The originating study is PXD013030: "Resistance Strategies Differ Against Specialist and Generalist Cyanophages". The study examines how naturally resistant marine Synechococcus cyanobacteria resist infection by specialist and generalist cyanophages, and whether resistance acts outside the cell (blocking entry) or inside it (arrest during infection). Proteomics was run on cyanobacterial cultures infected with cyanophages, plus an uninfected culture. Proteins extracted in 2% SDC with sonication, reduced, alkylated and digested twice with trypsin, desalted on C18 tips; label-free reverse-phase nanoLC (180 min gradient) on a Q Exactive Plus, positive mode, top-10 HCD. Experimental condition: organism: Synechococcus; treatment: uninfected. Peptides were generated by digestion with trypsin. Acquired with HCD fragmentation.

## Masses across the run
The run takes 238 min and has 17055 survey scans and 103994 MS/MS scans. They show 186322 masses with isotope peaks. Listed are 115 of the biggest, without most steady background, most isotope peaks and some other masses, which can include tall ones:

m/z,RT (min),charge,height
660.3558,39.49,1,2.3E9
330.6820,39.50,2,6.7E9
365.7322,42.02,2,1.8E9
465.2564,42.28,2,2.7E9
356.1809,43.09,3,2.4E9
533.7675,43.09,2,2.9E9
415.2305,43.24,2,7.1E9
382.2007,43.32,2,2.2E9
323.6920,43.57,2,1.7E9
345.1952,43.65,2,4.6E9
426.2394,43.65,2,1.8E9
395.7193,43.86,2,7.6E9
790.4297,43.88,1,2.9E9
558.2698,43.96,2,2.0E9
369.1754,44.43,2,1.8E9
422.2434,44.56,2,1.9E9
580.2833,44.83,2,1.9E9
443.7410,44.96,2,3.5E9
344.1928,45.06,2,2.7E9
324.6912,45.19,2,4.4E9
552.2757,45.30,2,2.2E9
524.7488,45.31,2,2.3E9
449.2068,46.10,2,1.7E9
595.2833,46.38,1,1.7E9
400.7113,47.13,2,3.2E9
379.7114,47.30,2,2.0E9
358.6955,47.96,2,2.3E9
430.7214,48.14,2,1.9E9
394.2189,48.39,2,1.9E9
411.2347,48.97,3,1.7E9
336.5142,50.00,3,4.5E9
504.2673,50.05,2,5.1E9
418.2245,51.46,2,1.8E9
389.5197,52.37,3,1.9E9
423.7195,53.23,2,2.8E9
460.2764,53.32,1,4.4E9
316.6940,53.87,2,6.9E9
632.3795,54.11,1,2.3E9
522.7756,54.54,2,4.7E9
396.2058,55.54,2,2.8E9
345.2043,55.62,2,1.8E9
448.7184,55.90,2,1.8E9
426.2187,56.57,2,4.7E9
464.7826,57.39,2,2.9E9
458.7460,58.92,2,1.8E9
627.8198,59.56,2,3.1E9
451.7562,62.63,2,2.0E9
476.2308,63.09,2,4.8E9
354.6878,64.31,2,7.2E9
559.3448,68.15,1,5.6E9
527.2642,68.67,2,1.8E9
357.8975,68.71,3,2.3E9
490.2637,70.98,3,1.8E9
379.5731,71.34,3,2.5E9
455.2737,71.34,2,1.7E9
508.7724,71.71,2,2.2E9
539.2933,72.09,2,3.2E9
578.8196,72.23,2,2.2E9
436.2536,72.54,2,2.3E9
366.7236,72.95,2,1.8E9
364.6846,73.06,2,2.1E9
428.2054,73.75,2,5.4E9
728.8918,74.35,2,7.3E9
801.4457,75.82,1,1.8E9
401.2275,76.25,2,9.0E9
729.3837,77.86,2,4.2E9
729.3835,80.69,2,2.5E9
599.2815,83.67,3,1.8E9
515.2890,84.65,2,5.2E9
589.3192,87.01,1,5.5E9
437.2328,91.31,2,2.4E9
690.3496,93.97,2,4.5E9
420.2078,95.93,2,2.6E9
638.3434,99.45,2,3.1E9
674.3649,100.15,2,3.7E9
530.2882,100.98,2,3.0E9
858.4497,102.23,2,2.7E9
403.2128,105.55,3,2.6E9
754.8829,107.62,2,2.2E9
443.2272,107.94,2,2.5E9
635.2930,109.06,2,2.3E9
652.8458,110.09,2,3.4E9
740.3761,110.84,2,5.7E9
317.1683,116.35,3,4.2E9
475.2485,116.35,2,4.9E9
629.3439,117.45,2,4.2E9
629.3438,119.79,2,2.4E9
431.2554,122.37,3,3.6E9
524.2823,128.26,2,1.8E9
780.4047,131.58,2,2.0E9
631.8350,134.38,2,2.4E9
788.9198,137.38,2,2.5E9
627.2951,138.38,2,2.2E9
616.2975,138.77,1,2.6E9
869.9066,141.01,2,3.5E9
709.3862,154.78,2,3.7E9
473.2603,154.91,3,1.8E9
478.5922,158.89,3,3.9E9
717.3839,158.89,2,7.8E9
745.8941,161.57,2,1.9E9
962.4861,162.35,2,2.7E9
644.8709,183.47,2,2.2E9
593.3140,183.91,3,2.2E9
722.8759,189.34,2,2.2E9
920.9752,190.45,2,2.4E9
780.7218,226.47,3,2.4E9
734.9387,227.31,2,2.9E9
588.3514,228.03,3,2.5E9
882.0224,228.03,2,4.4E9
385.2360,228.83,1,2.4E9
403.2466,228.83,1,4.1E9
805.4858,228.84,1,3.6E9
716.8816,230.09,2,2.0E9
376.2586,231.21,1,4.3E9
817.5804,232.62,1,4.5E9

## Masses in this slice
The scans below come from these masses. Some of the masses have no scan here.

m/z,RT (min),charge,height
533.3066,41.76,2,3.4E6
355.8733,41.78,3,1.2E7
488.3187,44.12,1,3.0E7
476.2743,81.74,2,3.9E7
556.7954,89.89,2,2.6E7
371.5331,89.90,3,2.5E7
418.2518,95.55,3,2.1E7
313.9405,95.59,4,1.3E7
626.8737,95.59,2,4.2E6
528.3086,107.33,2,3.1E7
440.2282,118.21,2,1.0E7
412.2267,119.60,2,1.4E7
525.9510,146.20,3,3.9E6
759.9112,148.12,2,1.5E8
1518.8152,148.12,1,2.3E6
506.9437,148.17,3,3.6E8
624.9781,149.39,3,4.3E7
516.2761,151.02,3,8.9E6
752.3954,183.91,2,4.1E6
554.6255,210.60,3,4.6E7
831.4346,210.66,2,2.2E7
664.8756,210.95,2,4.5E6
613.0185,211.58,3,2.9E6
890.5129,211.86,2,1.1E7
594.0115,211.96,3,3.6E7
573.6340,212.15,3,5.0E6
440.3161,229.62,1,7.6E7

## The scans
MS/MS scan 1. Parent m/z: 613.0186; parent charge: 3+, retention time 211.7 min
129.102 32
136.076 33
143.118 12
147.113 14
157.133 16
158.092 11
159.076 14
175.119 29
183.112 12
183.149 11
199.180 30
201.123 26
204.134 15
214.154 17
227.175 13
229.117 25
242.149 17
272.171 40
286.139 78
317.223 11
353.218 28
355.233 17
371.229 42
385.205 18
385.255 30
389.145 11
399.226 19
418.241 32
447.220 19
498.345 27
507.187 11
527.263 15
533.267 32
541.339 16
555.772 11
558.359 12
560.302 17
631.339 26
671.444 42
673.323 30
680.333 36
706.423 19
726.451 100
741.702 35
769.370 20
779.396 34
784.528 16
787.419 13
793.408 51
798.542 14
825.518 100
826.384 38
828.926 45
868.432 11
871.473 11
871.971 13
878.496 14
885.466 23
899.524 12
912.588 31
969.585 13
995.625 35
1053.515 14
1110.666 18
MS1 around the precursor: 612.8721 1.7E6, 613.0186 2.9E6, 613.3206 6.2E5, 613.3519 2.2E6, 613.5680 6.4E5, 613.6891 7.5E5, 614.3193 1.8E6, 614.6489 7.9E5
Labelled peaks: no assignments
Leading candidate: no peptide assigned

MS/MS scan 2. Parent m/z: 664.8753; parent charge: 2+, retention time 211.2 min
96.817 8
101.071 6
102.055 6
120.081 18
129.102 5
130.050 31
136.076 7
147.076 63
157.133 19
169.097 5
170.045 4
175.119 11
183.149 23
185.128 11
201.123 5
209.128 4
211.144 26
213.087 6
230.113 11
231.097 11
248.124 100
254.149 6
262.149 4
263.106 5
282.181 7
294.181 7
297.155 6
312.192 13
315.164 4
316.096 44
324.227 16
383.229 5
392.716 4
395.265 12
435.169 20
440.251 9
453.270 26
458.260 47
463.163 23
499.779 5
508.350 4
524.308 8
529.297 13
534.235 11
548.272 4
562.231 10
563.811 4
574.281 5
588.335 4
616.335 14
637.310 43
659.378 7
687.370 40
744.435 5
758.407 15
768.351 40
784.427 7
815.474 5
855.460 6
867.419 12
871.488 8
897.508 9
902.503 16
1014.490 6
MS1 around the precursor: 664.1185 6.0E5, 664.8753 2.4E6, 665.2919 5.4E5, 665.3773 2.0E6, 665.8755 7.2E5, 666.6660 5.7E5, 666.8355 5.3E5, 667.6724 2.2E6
Labelled peaks:
- y1, 147.076
- y2, 248.124
- y4, 458.260
- y5, 529.297
- b2, 185.128
- b3, 282.181
- b4, 395.265
- b5, 508.350
- b8, 871.488
- y1-NH3, 130.050
- y2-H2O, 230.113
- y2-NH3, 231.097
- y4-H2O, 440.251
- a2, 157.133
- internal PIT-H2O, 294.181
- internal PIT, 312.192
- internal IPL, 324.227
- internal APIT, 383.229
- internal PLLE, 453.270
- internal PLLEY, 616.335
- internal PLLEYA, 687.370
- Imm-Q, 101.071
- Imm-E, 102.055
- Imm-Y, 136.076
Leading candidate: AIPLLEYAPITQ (near certain, 99%)

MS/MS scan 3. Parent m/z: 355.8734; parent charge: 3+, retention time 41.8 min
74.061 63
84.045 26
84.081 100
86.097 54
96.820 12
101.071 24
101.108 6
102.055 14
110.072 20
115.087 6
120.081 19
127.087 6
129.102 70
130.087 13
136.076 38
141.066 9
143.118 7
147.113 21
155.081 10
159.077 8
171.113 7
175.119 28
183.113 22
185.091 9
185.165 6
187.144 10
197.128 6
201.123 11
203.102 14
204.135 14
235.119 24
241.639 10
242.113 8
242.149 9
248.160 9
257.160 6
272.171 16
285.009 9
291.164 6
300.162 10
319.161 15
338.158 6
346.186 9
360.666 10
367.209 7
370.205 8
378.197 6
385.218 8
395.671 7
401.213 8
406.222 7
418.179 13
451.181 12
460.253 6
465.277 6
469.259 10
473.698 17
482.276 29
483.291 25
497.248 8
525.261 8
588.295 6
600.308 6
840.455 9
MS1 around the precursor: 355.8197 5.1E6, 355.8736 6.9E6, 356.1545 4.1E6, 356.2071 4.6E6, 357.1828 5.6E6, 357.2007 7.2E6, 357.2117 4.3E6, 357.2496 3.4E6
Labelled peaks:
- y1, 147.113
- y1^2+, 74.061
- y2, 248.160
- y3, 385.218
- y4, 482.276
- y4^2+, 241.639
- y8, 840.455
- y9^2+, 469.259
- b4, 370.205
- b5, 483.291
- b5^2+, 242.149
- b9^2+, 460.253
- y1-H2O, 129.102
- y1-NH3, 130.087
- y3-H2O, 367.209
- b5-H2O, 465.277
- b8-NH3^2+, 401.213
- a1, 101.108
- internal PGS, 242.113
- Imm-K-NH3, 84.081
- Imm-L/I, 86.097
- Imm-H, 110.072
Leading candidate: KPGSITPHTK (near certain, 99%)

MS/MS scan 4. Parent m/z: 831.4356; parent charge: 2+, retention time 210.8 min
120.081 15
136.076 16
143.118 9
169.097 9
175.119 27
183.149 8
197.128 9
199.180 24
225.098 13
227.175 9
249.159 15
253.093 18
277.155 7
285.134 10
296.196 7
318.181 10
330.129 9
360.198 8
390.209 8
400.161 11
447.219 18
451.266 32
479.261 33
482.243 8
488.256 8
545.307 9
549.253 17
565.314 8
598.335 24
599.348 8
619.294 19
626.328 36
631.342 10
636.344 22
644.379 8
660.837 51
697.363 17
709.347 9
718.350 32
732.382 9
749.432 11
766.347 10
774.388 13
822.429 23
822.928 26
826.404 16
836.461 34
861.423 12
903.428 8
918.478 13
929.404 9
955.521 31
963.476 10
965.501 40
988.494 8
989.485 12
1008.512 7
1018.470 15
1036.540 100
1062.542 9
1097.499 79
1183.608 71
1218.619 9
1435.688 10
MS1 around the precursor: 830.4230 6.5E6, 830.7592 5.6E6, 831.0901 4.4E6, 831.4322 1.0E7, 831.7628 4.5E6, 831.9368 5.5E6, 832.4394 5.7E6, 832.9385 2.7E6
Labelled peaks:
- y1, 175.119
- y3, 451.266
- y4, 565.314
- y5, 636.344
- y6, 749.432
- y7, 836.461
- y8, 965.501
- y9, 1036.540
- y10, 1183.608
- y11^2+, 660.837
- y12, 1435.688
- y12^2+, 718.350
- b2, 227.175
- b4, 479.261
- b5, 626.328
- b6, 697.363
- b7, 826.404
- y12-H2O^2+, 709.347
- b9-H2O, 1008.512
- a2, 199.180
- a5, 598.335
- parent-H2O^2+, 822.429
- parent-NH3^2+, 822.928
- internal DH-CO, 225.098
- internal YL-CO, 249.159
- internal DH, 253.093
- internal YL, 277.155
- internal HF, 285.134
- internal DHF, 400.161
- Imm-F, 120.081
- Imm-Y, 136.076
Leading candidate: LLDHFAESIANYLR (near certain, 99%)

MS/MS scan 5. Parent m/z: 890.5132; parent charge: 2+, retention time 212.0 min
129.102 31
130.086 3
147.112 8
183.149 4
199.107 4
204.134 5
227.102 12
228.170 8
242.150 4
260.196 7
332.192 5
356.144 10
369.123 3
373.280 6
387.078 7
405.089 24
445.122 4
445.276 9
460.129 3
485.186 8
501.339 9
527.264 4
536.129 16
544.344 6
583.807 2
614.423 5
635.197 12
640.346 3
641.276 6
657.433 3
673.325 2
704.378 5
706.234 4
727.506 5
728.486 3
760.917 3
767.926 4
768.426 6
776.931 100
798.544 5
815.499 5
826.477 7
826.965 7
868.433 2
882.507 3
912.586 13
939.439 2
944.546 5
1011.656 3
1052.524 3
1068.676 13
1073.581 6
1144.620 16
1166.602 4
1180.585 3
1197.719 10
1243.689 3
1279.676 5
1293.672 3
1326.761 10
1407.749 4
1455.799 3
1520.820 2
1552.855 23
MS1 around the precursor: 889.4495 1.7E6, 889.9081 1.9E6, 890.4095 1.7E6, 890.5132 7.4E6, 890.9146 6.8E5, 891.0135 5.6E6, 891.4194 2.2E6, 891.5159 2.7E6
Labelled peaks:
- y1, 147.112
- y2, 260.196
- y3, 373.280
- y4, 501.339
- y5, 614.423
- y6, 727.506
- y7, 798.544
- y8, 912.586
- y9, 1011.656
- y10, 1068.676
- y11, 1197.719
- y12, 1326.761
- y13, 1455.799
- y14, 1552.855
- y14^2+, 776.931
- b2, 228.170
- b8, 868.433
- b10^2+, 527.264
- b11, 1166.602
- b11^2+, 583.807
- b12, 1279.676
- b12^2+, 640.346
- b13, 1407.749
- b13^2+, 704.378
- b14, 1520.820
- b14^2+, 760.917
- y1-H2O, 129.102
- y1-NH3, 130.086
- y14-H2O^2+, 767.926
- internal PE-CO, 199.107
- internal PE, 227.102
- internal IQ, 242.150
- internal PEE, 356.144
- internal PEEE, 485.186
- internal PEEEGV, 641.276
- y14-H2O^2+ isotope, 768.426
Leading candidate: KVPEEEGVNALIQLIK (near certain, 99%)

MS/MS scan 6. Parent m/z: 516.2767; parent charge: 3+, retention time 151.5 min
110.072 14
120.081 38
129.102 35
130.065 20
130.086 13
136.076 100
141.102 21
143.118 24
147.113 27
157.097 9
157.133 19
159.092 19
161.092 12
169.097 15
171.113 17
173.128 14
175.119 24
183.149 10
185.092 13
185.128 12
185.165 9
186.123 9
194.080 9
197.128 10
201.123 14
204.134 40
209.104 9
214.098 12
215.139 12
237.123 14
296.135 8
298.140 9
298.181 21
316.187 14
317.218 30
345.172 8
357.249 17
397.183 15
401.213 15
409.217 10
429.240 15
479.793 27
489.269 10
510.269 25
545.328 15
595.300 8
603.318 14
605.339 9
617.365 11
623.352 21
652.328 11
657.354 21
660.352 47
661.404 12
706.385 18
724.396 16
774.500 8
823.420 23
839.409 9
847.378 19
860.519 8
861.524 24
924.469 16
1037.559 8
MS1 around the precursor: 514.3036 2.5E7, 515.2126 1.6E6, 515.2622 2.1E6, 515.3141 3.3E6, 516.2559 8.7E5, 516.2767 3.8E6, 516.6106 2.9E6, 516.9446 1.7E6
Labelled peaks:
- y1, 147.113
- y2, 204.134
- y3, 317.218
- y5, 545.328
- y6, 660.352
- y7, 823.420
- y8, 924.469
- y9, 1037.559
- b4, 397.183
- b5, 510.269
- b6, 623.352
- b7, 724.396
- y1-H2O, 129.102
- y1-NH3, 130.086
- y2-H2O, 186.123
- b6-H2O, 605.339
- b7-H2O, 706.385
- a2, 161.092
- internal SAH, 296.135
- internal SAHL, 409.217
- Imm-H, 110.072
- Imm-Y, 136.076
Leading candidate: TSAHLLTYDS(fo)ILGK (very likely, 90%)

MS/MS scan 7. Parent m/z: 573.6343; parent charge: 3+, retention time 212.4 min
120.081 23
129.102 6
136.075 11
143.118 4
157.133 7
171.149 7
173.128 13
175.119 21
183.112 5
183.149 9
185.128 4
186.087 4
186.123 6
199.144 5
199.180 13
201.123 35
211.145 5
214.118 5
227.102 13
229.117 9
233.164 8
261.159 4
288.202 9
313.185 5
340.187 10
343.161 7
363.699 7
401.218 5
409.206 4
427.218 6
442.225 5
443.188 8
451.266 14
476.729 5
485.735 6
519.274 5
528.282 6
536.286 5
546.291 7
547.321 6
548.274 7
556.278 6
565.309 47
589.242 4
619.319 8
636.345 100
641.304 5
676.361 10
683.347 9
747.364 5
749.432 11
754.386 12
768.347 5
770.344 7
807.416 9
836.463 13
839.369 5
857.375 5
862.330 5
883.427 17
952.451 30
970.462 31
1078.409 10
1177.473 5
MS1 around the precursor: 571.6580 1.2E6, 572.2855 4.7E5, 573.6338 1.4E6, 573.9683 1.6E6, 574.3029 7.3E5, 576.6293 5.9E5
Labelled peaks:
- y1, 175.119
- y2, 288.202
- y3, 451.266
- y4, 565.309
- y5, 636.345
- y6, 749.432
- y7, 836.463
- b4, 536.286
- b5, 683.347
- b6, 754.386
- b7, 883.427
- b7^2+, 442.225
- b8, 970.462
- b8^2+, 485.735
- y4-NH3, 548.274
- y5-NH3, 619.319
- b8-H2O, 952.451
- b8-H2O^2+, 476.729
- a1, 143.118
- internal IA-CO, 157.133
- internal SI-CO, 173.128
- internal SI-H2O, 183.112
- internal IA, 185.128
- internal AN, 186.087
- internal SI, 201.123
- internal LD, 229.117
- Imm-F, 120.081
- Imm-Y, 136.075
Leading candidate: (cam)-LLDHFAESIANYLR (toss-up, 40%); else LLDH(cam)FAESIANYLR (long shot, 25%); else LLD(cam)HFAESIANYLR (long shot, 5%); else something else (long shot, 30%)
The doubt is over which residue is modified.

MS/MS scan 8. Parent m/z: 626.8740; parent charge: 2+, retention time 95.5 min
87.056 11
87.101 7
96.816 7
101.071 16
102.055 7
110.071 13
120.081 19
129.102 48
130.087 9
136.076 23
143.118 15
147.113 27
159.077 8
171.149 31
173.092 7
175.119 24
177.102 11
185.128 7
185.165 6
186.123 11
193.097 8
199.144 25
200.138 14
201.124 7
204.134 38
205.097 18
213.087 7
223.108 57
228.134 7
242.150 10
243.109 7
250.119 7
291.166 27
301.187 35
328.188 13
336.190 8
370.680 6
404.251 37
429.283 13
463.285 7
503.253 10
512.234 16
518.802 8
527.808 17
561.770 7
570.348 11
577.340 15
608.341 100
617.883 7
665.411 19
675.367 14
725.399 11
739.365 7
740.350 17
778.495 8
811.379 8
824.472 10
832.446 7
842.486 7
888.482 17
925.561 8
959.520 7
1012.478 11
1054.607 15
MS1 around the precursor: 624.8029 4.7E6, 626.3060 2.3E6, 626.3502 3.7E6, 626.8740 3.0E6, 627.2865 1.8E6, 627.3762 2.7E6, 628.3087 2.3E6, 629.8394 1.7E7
Labelled peaks:
- y1, 147.113
- y2, 204.134
- y3, 301.187
- y4, 429.283
- y6, 665.411
- y7, 778.495
- y8, 925.561
- y8^2+, 463.285
- y9, 1054.607
- y9^2+, 527.808
- y10^2+, 577.340
- b2, 199.144
- b3, 328.188
- b6, 725.399
- b7, 824.472
- y1-H2O, 129.102
- y1-NH3, 130.087
- y2-H2O, 186.123
- y9-H2O^2+, 518.802
- a2, 171.149
- Imm-E, 102.055
- Imm-H, 110.071
- Imm-F, 120.081
Leading candidate: VVEFLHVKPGK (near certain, 99%)

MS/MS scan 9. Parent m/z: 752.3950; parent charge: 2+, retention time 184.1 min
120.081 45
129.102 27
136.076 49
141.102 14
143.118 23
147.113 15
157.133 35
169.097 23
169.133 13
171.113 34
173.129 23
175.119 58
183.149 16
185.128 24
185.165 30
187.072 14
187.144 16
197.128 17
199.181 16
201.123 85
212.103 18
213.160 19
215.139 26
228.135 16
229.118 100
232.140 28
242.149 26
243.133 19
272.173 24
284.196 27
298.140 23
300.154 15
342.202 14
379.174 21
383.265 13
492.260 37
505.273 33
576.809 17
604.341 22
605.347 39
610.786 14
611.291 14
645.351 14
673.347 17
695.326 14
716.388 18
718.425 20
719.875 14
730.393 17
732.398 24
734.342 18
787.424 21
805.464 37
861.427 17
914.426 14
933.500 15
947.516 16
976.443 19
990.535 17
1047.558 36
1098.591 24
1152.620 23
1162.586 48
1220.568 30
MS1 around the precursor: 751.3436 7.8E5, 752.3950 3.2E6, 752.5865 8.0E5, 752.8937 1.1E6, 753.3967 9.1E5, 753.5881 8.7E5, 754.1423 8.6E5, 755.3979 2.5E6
Labelled peaks:
- y1, 175.119
- y2, 232.140
- y3, 379.174
- y4, 492.260
- y5, 605.347
- y6, 718.425
- y7, 805.464
- y9, 990.535
- y10, 1047.558
- y11, 1162.586
- b2, 229.118
- b3, 342.202
- y11-CH4SO, 1098.591
- a2, 201.123
Leading candidate: DLLDGGQSLLLM(ox)GR (near certain, 99%)

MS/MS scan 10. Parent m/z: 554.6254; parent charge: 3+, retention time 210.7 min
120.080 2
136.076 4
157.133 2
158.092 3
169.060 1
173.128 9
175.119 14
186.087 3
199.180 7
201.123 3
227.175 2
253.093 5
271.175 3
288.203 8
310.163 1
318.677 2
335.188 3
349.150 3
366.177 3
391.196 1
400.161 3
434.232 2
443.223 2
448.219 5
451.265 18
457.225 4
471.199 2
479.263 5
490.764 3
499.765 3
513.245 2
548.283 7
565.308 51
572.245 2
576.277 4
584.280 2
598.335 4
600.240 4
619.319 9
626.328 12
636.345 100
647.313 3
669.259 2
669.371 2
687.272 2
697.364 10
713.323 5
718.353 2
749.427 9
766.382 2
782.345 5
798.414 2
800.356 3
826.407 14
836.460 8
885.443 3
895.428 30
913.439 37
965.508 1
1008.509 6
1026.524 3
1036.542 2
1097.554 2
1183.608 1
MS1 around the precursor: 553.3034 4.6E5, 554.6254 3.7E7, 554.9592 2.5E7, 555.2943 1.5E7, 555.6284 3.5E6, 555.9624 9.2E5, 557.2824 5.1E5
Same neutral mass as scan 4, at another charge and at about the same time. The peaks in common include scan 4's y4, y5, y6, y7, y8, y9, y10 and y12^2+.
Labelled peaks:
- y1, 175.119
- y2, 288.203
- y3, 451.265
- y4, 565.308
- y5, 636.345
- y5^2+, 318.677
- y6, 749.427
- y7, 836.460
- y8, 965.508
- y9, 1036.542
- y10, 1183.608
- y12^2+, 718.353
- b2, 227.175
- b4, 479.263
- b5, 626.328
- b6, 697.364
- b7, 826.407
- b8, 913.439
- b8^2+, 457.225
- b9, 1026.524
- b10, 1097.554
- y1-NH3, 158.092
- y2-NH3, 271.175
- y4-NH3, 548.283
- y5-NH3, 619.319
- y5-NH3^2+, 310.163
- y13-NH3^2+, 766.382
- b8-H2O, 895.428
- b8-H2O^2+, 448.219
- b9-H2O, 1008.509
- a2, 199.180
- a5, 598.335
- a6, 669.371
- a7, 798.414
- a8, 885.443
- internal SI-CO, 173.128
- internal AN, 186.087
- internal SI, 201.123
- internal DH, 253.093
- internal ANY, 349.150
- internal LDH, 366.177
- internal NYL, 391.196
- internal DHF, 400.161
- internal DHFA, 471.199
- internal LDHF, 513.245
- Imm-F, 120.080
- Imm-Y, 136.076
Leading candidate: LLDHFAESIANYLR (near certain, 99%)

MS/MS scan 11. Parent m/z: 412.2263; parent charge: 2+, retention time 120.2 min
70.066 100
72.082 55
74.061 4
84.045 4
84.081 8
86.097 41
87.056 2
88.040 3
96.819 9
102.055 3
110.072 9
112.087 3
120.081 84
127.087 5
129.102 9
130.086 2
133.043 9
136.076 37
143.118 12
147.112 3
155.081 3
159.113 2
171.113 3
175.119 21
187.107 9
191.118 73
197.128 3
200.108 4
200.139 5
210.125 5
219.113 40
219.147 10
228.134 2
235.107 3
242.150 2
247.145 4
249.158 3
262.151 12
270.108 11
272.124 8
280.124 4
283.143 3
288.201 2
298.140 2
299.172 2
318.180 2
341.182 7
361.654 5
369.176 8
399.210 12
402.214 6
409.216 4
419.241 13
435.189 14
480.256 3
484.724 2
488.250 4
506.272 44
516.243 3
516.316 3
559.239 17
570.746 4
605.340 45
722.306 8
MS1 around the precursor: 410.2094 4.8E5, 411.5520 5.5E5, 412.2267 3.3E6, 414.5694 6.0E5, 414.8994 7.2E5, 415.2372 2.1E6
Labelled peaks:
- y1, 175.119
- y3, 419.241
- y4, 506.272
- y5, 605.340
- b2, 219.113
- b3, 318.180
- y3-NH3, 402.214
- a2, 191.118
- internal VS-CO, 159.113
- internal VS, 187.107
- internal FV-CO, 219.147
- internal FV, 247.145
- Imm-P, 70.066
- Imm-V, 72.082
- Imm-R-NH3, 112.087
- Imm-F, 120.081
Leading candidate: AFVSPFR (likely, 80%); else something else (long shot, 20%)

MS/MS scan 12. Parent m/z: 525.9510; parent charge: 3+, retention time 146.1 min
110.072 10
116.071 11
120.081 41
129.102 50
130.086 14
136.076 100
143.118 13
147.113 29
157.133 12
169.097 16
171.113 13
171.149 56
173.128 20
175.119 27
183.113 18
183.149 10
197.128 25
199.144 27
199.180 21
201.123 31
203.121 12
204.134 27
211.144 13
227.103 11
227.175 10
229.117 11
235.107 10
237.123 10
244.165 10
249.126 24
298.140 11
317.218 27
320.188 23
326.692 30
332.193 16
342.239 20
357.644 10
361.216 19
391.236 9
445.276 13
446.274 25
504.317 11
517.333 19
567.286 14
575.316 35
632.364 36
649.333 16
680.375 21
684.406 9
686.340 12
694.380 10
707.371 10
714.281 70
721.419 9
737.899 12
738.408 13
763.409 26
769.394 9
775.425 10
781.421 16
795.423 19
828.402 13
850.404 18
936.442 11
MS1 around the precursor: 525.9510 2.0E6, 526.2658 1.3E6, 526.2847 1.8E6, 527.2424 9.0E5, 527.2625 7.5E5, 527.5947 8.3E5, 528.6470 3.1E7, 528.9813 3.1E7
Relative to scan 6, the neutral mass is about 29.02 Da heavier. The peaks in common include scan 6's y1, y2 and y3.
Labelled peaks:
- y1, 147.113
- y2, 204.134
- y3, 317.218
- y5, 517.333
- y6, 632.364
- y7, 795.423
- y12^2+, 694.380
- y13^2+, 737.899
- b5, 567.286
- b6, 680.375
- b7, 781.421
- y1-H2O, 129.102
- y1-NH3, 130.086
- b7-H2O, 763.409
- Imm-H, 110.072
- Imm-Y, 136.076
Leading candidate: TSAH(cam)LLTYDSILGK (likely, 70%); else something else (long shot, 30%)

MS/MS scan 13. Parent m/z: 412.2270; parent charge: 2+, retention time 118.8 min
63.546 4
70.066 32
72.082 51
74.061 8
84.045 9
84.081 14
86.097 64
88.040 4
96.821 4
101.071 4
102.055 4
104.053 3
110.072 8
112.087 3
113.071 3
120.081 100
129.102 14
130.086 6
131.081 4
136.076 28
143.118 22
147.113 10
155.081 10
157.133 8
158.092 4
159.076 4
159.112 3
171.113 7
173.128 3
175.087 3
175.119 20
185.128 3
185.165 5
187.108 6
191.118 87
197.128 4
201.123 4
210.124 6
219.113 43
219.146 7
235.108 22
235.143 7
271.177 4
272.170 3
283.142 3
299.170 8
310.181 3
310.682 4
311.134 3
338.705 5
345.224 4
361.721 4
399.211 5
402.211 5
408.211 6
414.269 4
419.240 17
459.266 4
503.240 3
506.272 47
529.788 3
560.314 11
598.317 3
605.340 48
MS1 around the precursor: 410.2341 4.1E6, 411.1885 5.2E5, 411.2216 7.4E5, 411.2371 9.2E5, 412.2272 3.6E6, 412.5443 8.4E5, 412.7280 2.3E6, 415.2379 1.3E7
Labelled peaks:
- y1, 175.119
- y3, 419.240
- y4, 506.272
- y5, 605.340
- b2, 219.113
- y1-NH3, 158.092
- y3-NH3, 402.211
- a2, 191.118
- internal VS-CO, 159.112
- internal VS, 187.108
- Imm-P, 70.066
- Imm-V, 72.082
- Imm-R-NH3, 112.087
- Imm-F, 120.081
Leading candidate: AFVSPFR (very likely, 90%)

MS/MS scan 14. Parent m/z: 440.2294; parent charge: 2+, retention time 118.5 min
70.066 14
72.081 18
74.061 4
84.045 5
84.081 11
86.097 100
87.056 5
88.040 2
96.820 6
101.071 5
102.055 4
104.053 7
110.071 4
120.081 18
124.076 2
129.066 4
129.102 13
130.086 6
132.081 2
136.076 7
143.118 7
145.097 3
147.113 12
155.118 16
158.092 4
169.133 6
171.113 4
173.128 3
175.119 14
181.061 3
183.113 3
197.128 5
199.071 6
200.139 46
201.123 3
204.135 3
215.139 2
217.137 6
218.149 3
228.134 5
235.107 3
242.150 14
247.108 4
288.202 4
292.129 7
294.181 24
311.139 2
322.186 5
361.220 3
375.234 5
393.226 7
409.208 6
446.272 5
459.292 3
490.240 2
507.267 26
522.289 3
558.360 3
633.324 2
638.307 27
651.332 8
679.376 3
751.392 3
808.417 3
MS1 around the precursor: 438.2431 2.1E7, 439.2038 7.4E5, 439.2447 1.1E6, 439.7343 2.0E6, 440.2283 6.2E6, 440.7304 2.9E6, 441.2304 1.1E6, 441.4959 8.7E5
Labelled peaks:
- y1, 175.119
- y2, 322.186
- y3, 393.226
- y4, 507.267
- y5, 638.307
- y6, 751.392
- y7, 808.417
- b2, 129.066
- b3, 242.150
- y1-NH3, 158.092
- y4-NH3, 490.240
- a2, 101.071
- internal GL-CO, 143.118
- internal GL, 171.113
- Imm-L/I, 86.097
- Imm-N, 87.056
- Imm-M, 104.053
- Imm-F, 120.081
Leading candidate: AGLMNAFR (near certain, 99%)

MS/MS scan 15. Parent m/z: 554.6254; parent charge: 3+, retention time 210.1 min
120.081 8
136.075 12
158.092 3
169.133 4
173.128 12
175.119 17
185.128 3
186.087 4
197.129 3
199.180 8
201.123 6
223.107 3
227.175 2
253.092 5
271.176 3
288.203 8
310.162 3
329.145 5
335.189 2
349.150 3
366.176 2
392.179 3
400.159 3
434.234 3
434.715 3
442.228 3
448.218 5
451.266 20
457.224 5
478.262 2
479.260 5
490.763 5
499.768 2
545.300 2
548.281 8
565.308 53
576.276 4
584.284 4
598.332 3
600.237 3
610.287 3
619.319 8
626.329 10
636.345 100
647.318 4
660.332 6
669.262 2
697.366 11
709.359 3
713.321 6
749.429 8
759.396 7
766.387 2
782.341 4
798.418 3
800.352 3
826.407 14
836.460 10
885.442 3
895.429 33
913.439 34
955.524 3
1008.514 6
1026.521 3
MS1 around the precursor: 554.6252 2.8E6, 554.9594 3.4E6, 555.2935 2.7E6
Same precursor as scan 10. Recurring here: that scan's b9, y1, y2, y3, y4, y5, y6 and y7.
Labelled peaks:
- y1, 175.119
- y2, 288.203
- y3, 451.266
- y4, 565.308
- y5, 636.345
- y6, 749.429
- y7, 836.460
- b2, 227.175
- b4, 479.260
- b5, 626.329
- b6, 697.366
- b7, 826.407
- b8, 913.439
- b8^2+, 457.224
- b9, 1026.521
- y1-NH3, 158.092
- y2-NH3, 271.176
- y3-NH3, 434.234
- y4-NH3, 548.281
- y5-NH3, 619.319
- y5-NH3^2+, 310.162
- b8-H2O, 895.429
- b8-H2O^2+, 448.218
- b9-H2O, 1008.514
- a2, 199.180
- a5, 598.332
- a7, 798.418
- a8, 885.442
- internal SI-CO, 173.128
- internal IA, 185.128
- internal AN, 186.087
- internal SI, 201.123
- internal DH, 253.092
- internal ANY, 349.150
- internal LDH, 366.176
- internal DHF, 400.159
- Imm-F, 120.081
- Imm-Y, 136.075
Leading candidate: LLDHFAESIANYLR (near certain, 99%)

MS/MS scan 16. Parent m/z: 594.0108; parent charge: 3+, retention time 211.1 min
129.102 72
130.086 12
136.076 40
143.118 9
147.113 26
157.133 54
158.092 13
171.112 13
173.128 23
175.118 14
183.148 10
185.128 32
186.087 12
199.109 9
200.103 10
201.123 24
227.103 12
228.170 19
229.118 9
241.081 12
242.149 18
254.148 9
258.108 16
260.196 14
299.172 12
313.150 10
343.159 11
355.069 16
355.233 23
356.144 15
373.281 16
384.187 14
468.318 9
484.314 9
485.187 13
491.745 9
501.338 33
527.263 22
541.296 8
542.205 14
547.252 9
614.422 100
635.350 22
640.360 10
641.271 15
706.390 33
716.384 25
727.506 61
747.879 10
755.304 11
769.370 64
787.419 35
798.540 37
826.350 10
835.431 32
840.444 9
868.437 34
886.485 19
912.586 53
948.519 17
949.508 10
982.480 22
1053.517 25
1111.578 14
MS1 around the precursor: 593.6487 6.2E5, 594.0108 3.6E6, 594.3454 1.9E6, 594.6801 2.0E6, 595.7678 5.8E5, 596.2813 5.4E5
The same neutral mass as scan 5, at another charge. Shared peaks include scan 5's y1, y2, y3, y4, y5, y6, y7 and y8.
Labelled peaks:
- y1, 147.113
- y2, 260.196
- y3, 373.281
- y4, 501.338
- y5, 614.422
- y6, 727.506
- y7, 798.540
- y8, 912.586
- b2, 228.170
- b7, 769.370
- b8, 868.437
- b9, 982.480
- b9^2+, 491.745
- b10, 1053.517
- b10^2+, 527.263
- y1-H2O, 129.102
- y1-NH3, 130.086
- y4-NH3, 484.314
- a8, 840.444
- internal AL-CO, 157.133
- internal NA-CO, 158.092
- internal AL, 185.128
- internal NA, 186.087
- internal PE-CO, 199.109
- internal PE, 227.103
- internal IQ, 242.149
- internal NAL, 299.172
- internal LIQ, 355.233
- internal PEE, 356.144
- internal LIQL, 468.318
- internal PEEE, 485.187
- internal PEEEG, 542.205
Leading candidate: KVPEEEGVNALIQLIK (near certain, 99%)

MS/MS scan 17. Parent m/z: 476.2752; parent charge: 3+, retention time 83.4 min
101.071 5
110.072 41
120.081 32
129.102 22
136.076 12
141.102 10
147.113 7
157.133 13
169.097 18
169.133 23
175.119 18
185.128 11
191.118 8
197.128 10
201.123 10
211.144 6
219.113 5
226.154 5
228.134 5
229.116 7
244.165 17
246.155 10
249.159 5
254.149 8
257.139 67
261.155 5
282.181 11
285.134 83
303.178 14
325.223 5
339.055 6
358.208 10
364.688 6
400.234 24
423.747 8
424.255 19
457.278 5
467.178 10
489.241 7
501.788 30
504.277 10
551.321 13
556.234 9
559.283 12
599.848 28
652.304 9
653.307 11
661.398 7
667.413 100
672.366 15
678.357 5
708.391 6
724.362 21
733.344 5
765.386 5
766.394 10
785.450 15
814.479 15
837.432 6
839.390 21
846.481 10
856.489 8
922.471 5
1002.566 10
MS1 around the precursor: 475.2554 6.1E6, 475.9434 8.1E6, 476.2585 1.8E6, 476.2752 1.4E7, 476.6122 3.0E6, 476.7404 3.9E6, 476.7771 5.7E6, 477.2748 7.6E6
Labelled peaks:
- y1, 175.119
- y6, 661.398
- y8, 846.481
- y8^2+, 423.747
- y10, 1002.566
- y10^2+, 501.788
- y11^2+, 551.321
- y12^2+, 599.848
- y12^3+, 400.234
- b3, 228.134
- b5, 424.255
- Imm-Q, 101.071
Leading candidate: GGIPVGVGQGTTVKR picked at isotope +1 (likely, 75%); else something else (long shot, 25%)

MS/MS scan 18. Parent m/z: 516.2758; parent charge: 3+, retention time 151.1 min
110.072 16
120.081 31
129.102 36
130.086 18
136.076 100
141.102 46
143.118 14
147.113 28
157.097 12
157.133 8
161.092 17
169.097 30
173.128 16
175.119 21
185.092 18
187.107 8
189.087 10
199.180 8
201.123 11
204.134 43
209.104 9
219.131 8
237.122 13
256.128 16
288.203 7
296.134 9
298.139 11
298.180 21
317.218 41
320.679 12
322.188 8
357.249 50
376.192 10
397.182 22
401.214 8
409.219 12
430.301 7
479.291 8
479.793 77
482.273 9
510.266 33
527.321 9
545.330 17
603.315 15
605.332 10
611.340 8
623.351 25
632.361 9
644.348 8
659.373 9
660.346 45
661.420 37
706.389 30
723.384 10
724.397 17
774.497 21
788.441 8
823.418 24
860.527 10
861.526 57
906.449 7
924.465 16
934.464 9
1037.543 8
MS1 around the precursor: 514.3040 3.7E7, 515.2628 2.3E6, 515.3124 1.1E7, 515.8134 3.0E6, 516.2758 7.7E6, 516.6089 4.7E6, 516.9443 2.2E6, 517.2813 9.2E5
Same precursor as scan 6 and at about the same time. Recurring here: scan 6's b7, y1, y2, y3, y5, y7, y8 and y9.
Labelled peaks:
- y1, 147.113
- y2, 204.134
- y3, 317.218
- y4, 430.301
- y5, 545.330
- y7, 823.418
- y8, 924.465
- y9, 1037.543
- y11^2+, 644.348
- y13^2+, 723.384
- b2, 189.087
- b4, 397.182
- b5, 510.266
- b6, 623.351
- b7, 724.397
- y1-H2O, 129.102
- y1-NH3, 130.086
- y2-NH3, 187.107
- y5-H2O, 527.321
- y8-H2O, 906.449
- b7-H2O, 706.389
- a2, 161.092
- a5, 482.273
- internal AH, 209.104
- internal SAH, 296.134
- internal AHL, 322.188
- internal SAHL, 409.219
- Imm-H, 110.072
- Imm-Y, 136.076
Leading candidate: TSAHLLTYDS(fo)ILGK (very likely, 90%)

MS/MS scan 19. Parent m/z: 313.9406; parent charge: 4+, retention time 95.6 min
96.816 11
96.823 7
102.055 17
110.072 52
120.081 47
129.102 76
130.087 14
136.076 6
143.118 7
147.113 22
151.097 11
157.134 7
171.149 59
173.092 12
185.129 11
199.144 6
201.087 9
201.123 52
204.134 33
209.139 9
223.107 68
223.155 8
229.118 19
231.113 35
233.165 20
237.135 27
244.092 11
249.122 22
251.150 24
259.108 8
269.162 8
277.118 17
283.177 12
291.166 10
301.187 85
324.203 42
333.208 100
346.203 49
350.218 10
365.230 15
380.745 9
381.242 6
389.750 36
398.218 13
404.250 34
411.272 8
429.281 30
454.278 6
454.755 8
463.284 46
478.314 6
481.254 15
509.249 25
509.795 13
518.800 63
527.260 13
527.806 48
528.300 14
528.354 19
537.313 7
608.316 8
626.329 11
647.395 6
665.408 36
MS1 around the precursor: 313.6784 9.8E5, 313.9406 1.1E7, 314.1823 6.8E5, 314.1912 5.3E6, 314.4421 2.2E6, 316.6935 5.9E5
Same neutral mass as scan 8, in a different charge state and at about the same time. Recurring here: that scan's b2, y1, y2, y3, y4, y6, y8^2+ and y9^2+.
Labelled peaks:
- y1, 147.113
- y2, 204.134
- y3, 301.187
- y3^2+, 151.097
- y4, 429.281
- y5, 528.354
- y6, 665.408
- y6^2+, 333.208
- y7^2+, 389.750
- y8^2+, 463.284
- y9^2+, 527.806
- b2, 199.144
- y1-H2O, 129.102
- y1-NH3, 130.087
- y3-H2O, 283.177
- y4-H2O, 411.272
- y9-H2O^2+, 518.800
- a2, 171.149
- internal VE-CO, 201.123
- internal HV-CO, 209.139
- internal LH-CO, 223.155
- internal VE, 229.118
- internal HV, 237.135
- internal EF-CO, 249.122
- internal LH, 251.150
- internal EF-H2O, 259.108
- internal EF, 277.118
- internal LHV, 350.218
- internal HVK, 365.230
- internal FLH, 398.218
- internal LHVK, 478.314
- internal EFLH, 527.260
- Imm-E, 102.055
- Imm-H, 110.072
- Imm-F, 120.081
Leading candidate: VVEFLHVKPGK (near certain, 99%)

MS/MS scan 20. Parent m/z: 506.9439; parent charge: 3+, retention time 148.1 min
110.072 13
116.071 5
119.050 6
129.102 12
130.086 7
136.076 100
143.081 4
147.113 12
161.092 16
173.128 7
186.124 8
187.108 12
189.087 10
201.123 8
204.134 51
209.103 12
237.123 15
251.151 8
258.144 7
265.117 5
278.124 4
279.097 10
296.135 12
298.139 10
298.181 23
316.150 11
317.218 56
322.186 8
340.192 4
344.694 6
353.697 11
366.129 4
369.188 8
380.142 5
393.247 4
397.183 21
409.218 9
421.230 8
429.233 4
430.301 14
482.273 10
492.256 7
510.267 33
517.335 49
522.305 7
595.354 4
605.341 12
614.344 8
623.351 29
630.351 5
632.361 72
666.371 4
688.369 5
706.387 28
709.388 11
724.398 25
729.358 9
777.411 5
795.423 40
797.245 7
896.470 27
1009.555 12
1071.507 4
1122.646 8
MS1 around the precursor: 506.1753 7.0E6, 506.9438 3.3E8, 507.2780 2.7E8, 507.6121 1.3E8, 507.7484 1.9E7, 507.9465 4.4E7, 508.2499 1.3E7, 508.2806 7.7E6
Compared with scan 18, the neutral mass is about 28.00 Da lighter. Recurring here: that scan's b4, b5, b6, b7, y1, y2, y3 and y4. Shifted by that mass, divided by the ion's charge: that scan's y5 to 517.335, y7 to 795.423, y8 to 896.470, y9 to 1009.555, y11^2+ to 630.351.
Labelled peaks:
- y1, 147.113
- y2, 204.134
- y3, 317.218
- y4, 430.301
- y5, 517.335
- y6, 632.361
- y7, 795.423
- y8, 896.470
- y9, 1009.555
- y10, 1122.646
- y11^2+, 630.351
- y13^2+, 709.388
- b2, 189.087
- b4, 397.183
- b5, 510.267
- b6, 623.351
- b7, 724.398
- y1-H2O, 129.102
- y1-NH3, 130.086
- y2-H2O, 186.124
- y2-NH3, 187.108
- y6-H2O, 614.344
- y7-H2O, 777.411
- b5-H2O, 492.256
- b6-H2O, 605.341
- b7-H2O, 706.387
- b7-H2O^2+, 353.697
- b10-H2O, 1071.507
- a2, 161.092
- a4, 369.188
- a5, 482.273
- a6, 595.354
- internal SI-CO, 173.128
- internal SI, 201.123
- internal AH, 209.103
- internal TY-CO, 237.123
- internal HL, 251.151
- internal TY, 265.117
- internal SAH-H2O, 278.124
- internal YD, 279.097
- internal SAH, 296.135
- internal DSI-H2O, 298.139
- internal DSI, 316.150
- internal AHL, 322.186
- internal YDS, 366.129
- internal SAHL, 409.218
- internal DSIL, 429.233
- Imm-H, 110.072
- Imm-Y, 136.076
Leading candidate: TSAHLLTYDSILGK (near certain, 99%)

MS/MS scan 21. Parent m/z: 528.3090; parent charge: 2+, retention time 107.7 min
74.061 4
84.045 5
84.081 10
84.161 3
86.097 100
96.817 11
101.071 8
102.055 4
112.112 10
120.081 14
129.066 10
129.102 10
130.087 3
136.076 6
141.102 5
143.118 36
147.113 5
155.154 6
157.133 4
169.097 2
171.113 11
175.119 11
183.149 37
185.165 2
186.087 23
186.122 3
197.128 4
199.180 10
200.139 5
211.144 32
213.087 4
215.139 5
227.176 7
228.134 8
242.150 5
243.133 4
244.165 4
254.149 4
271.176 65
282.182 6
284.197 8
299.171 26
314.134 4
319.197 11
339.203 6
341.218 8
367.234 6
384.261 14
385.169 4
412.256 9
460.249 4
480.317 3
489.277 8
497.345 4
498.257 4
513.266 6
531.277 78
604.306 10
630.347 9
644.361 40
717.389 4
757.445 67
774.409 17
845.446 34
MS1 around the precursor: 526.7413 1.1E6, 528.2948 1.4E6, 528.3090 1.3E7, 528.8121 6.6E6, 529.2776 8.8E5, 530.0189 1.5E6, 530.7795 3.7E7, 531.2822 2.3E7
Labelled peaks:
- y1, 147.113
- y3, 319.197
- y5, 531.277
- y6, 644.361
- y7, 757.445
- b2, 129.066
- b3, 186.087
- b4, 299.171
- b5, 412.256
- y1-H2O, 129.102
- y1-NH3, 130.087
- y2-H2O, 200.139
- y5-H2O, 513.266
- a2, 101.071
- a4, 271.176
- a5, 384.261
- internal GI-CO, 143.118
- internal GI, 171.113
- internal LP-CO, 183.149
- internal IL-CO, 199.180
- internal LP, 211.144
- internal PD, 213.087
- internal IL, 227.176
- internal GGI, 228.134
- internal GIL, 284.197
- internal PDT, 314.134
- internal GGIL, 341.218
- internal PDTA, 385.169
- Imm-T, 74.061
- Imm-K-NH3, 84.081
- Imm-L/I, 86.097
Leading candidate: AGGILLPDTAK (near certain, 99%)

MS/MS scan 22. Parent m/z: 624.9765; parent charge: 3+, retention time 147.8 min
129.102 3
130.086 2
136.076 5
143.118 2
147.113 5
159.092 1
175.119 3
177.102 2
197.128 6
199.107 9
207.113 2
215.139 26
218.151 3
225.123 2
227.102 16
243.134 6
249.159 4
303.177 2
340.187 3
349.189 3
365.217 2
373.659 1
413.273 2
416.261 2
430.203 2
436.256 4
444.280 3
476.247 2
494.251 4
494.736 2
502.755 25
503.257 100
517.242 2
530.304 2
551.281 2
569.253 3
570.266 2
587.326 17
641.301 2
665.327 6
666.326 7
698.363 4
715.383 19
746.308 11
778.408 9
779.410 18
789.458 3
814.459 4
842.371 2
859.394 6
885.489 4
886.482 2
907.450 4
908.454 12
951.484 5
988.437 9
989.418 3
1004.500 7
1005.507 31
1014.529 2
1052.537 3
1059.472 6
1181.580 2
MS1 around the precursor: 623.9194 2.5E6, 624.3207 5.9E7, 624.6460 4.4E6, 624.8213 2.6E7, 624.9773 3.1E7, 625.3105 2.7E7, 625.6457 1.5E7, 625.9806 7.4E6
Labelled peaks:
- y1, 147.113
- y3^2+, 207.113
- y8, 951.484
- y8^2+, 476.247
- y9, 1052.537
- y10, 1181.580
- y1-H2O, 129.102
- y1-NH3, 130.086
- a2, 249.159
- Imm-Y, 136.076
- Imm-W, 159.092
Leading candidate: IYGTAWETPEQLAEHK (very likely, 90%)
Likely also present: ELPELNDAFAK [z=2] - y2 218.151, b2 243.134, b3 340.187, y3 365.217, y4 436.256, y5 551.281, y6 665.327, y7 778.408, y8 907.450, y9 1004.500

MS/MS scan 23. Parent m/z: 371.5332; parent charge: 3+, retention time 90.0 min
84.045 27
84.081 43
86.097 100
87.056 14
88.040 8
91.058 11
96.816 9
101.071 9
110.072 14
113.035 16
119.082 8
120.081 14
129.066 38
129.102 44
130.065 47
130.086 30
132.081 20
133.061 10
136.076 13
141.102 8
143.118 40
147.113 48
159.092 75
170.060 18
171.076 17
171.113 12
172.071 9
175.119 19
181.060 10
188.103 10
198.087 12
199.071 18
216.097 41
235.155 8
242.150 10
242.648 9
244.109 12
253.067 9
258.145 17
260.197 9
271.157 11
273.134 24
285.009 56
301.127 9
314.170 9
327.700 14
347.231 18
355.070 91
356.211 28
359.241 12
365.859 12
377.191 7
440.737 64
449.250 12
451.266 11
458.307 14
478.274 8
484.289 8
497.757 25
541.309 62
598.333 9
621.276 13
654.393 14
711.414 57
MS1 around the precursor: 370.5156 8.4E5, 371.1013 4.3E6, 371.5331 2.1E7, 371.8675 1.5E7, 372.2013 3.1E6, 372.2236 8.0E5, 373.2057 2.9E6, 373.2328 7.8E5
Labelled peaks:
- y1, 147.113
- y2, 260.197
- y3, 347.231
- y4, 484.289
- y4^2+, 242.648
- y5, 541.309
- y5^2+, 271.157
- y6, 654.393
- y6^2+, 327.700
- y7, 711.414
- y7^2+, 356.211
- y8^2+, 449.250
- b2, 216.097
- y1-H2O, 129.102
- y1-NH3, 130.086
- y8-NH3^2+, 440.737
- y9-NH3^2+, 497.757
- b2-H2O, 198.087
- b2-NH3, 199.071
- a2, 188.103
- parent-NH3^3+, 365.859
- internal GI-CO, 143.118
- internal GI, 171.113
- internal WG, 244.109
- internal NW-CO, 273.134
- internal NW, 301.127
- Imm-K-NH3, 84.081
- Imm-L/I, 86.097
- Imm-N, 87.056
- Imm-H, 110.072
- Imm-W, 159.092
Leading candidate: TNWGIGHSIK (near certain, 99%)

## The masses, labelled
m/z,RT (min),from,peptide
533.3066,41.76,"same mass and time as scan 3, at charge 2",KPGSITPHTK
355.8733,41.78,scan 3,KPGSITPHTK
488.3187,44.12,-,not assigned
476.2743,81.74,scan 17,GGIPVGVGQGTTVKR picked at isotope +1 (uncertain)
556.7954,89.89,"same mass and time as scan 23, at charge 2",TNWGIGHSIK
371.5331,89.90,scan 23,TNWGIGHSIK
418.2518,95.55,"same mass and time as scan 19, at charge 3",VVEFLHVKPGK
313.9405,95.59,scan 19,VVEFLHVKPGK
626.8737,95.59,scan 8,VVEFLHVKPGK
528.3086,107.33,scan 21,AGGILLPDTAK
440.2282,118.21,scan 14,AGLMNAFR
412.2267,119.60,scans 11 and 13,AFVSPFR
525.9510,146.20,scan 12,TSAH(cam)LLTYDSILGK (uncertain)
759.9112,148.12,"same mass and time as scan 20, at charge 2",TSAHLLTYDSILGK
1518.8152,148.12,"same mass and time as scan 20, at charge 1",TSAHLLTYDSILGK
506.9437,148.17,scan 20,TSAHLLTYDSILGK
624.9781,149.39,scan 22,IYGTAWETPEQLAEHK
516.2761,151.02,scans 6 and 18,TSAHLLTYDS(fo)ILGK
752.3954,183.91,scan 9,DLLDGGQSLLLM(ox)GR
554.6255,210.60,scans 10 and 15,LLDHFAESIANYLR
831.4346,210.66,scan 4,LLDHFAESIANYLR
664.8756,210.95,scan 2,AIPLLEYAPITQ
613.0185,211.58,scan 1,not assigned
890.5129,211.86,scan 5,KVPEEEGVNALIQLIK
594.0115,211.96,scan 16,KVPEEEGVNALIQLIK
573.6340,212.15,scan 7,(cam)-LLDHFAESIANYLR (only a guess)
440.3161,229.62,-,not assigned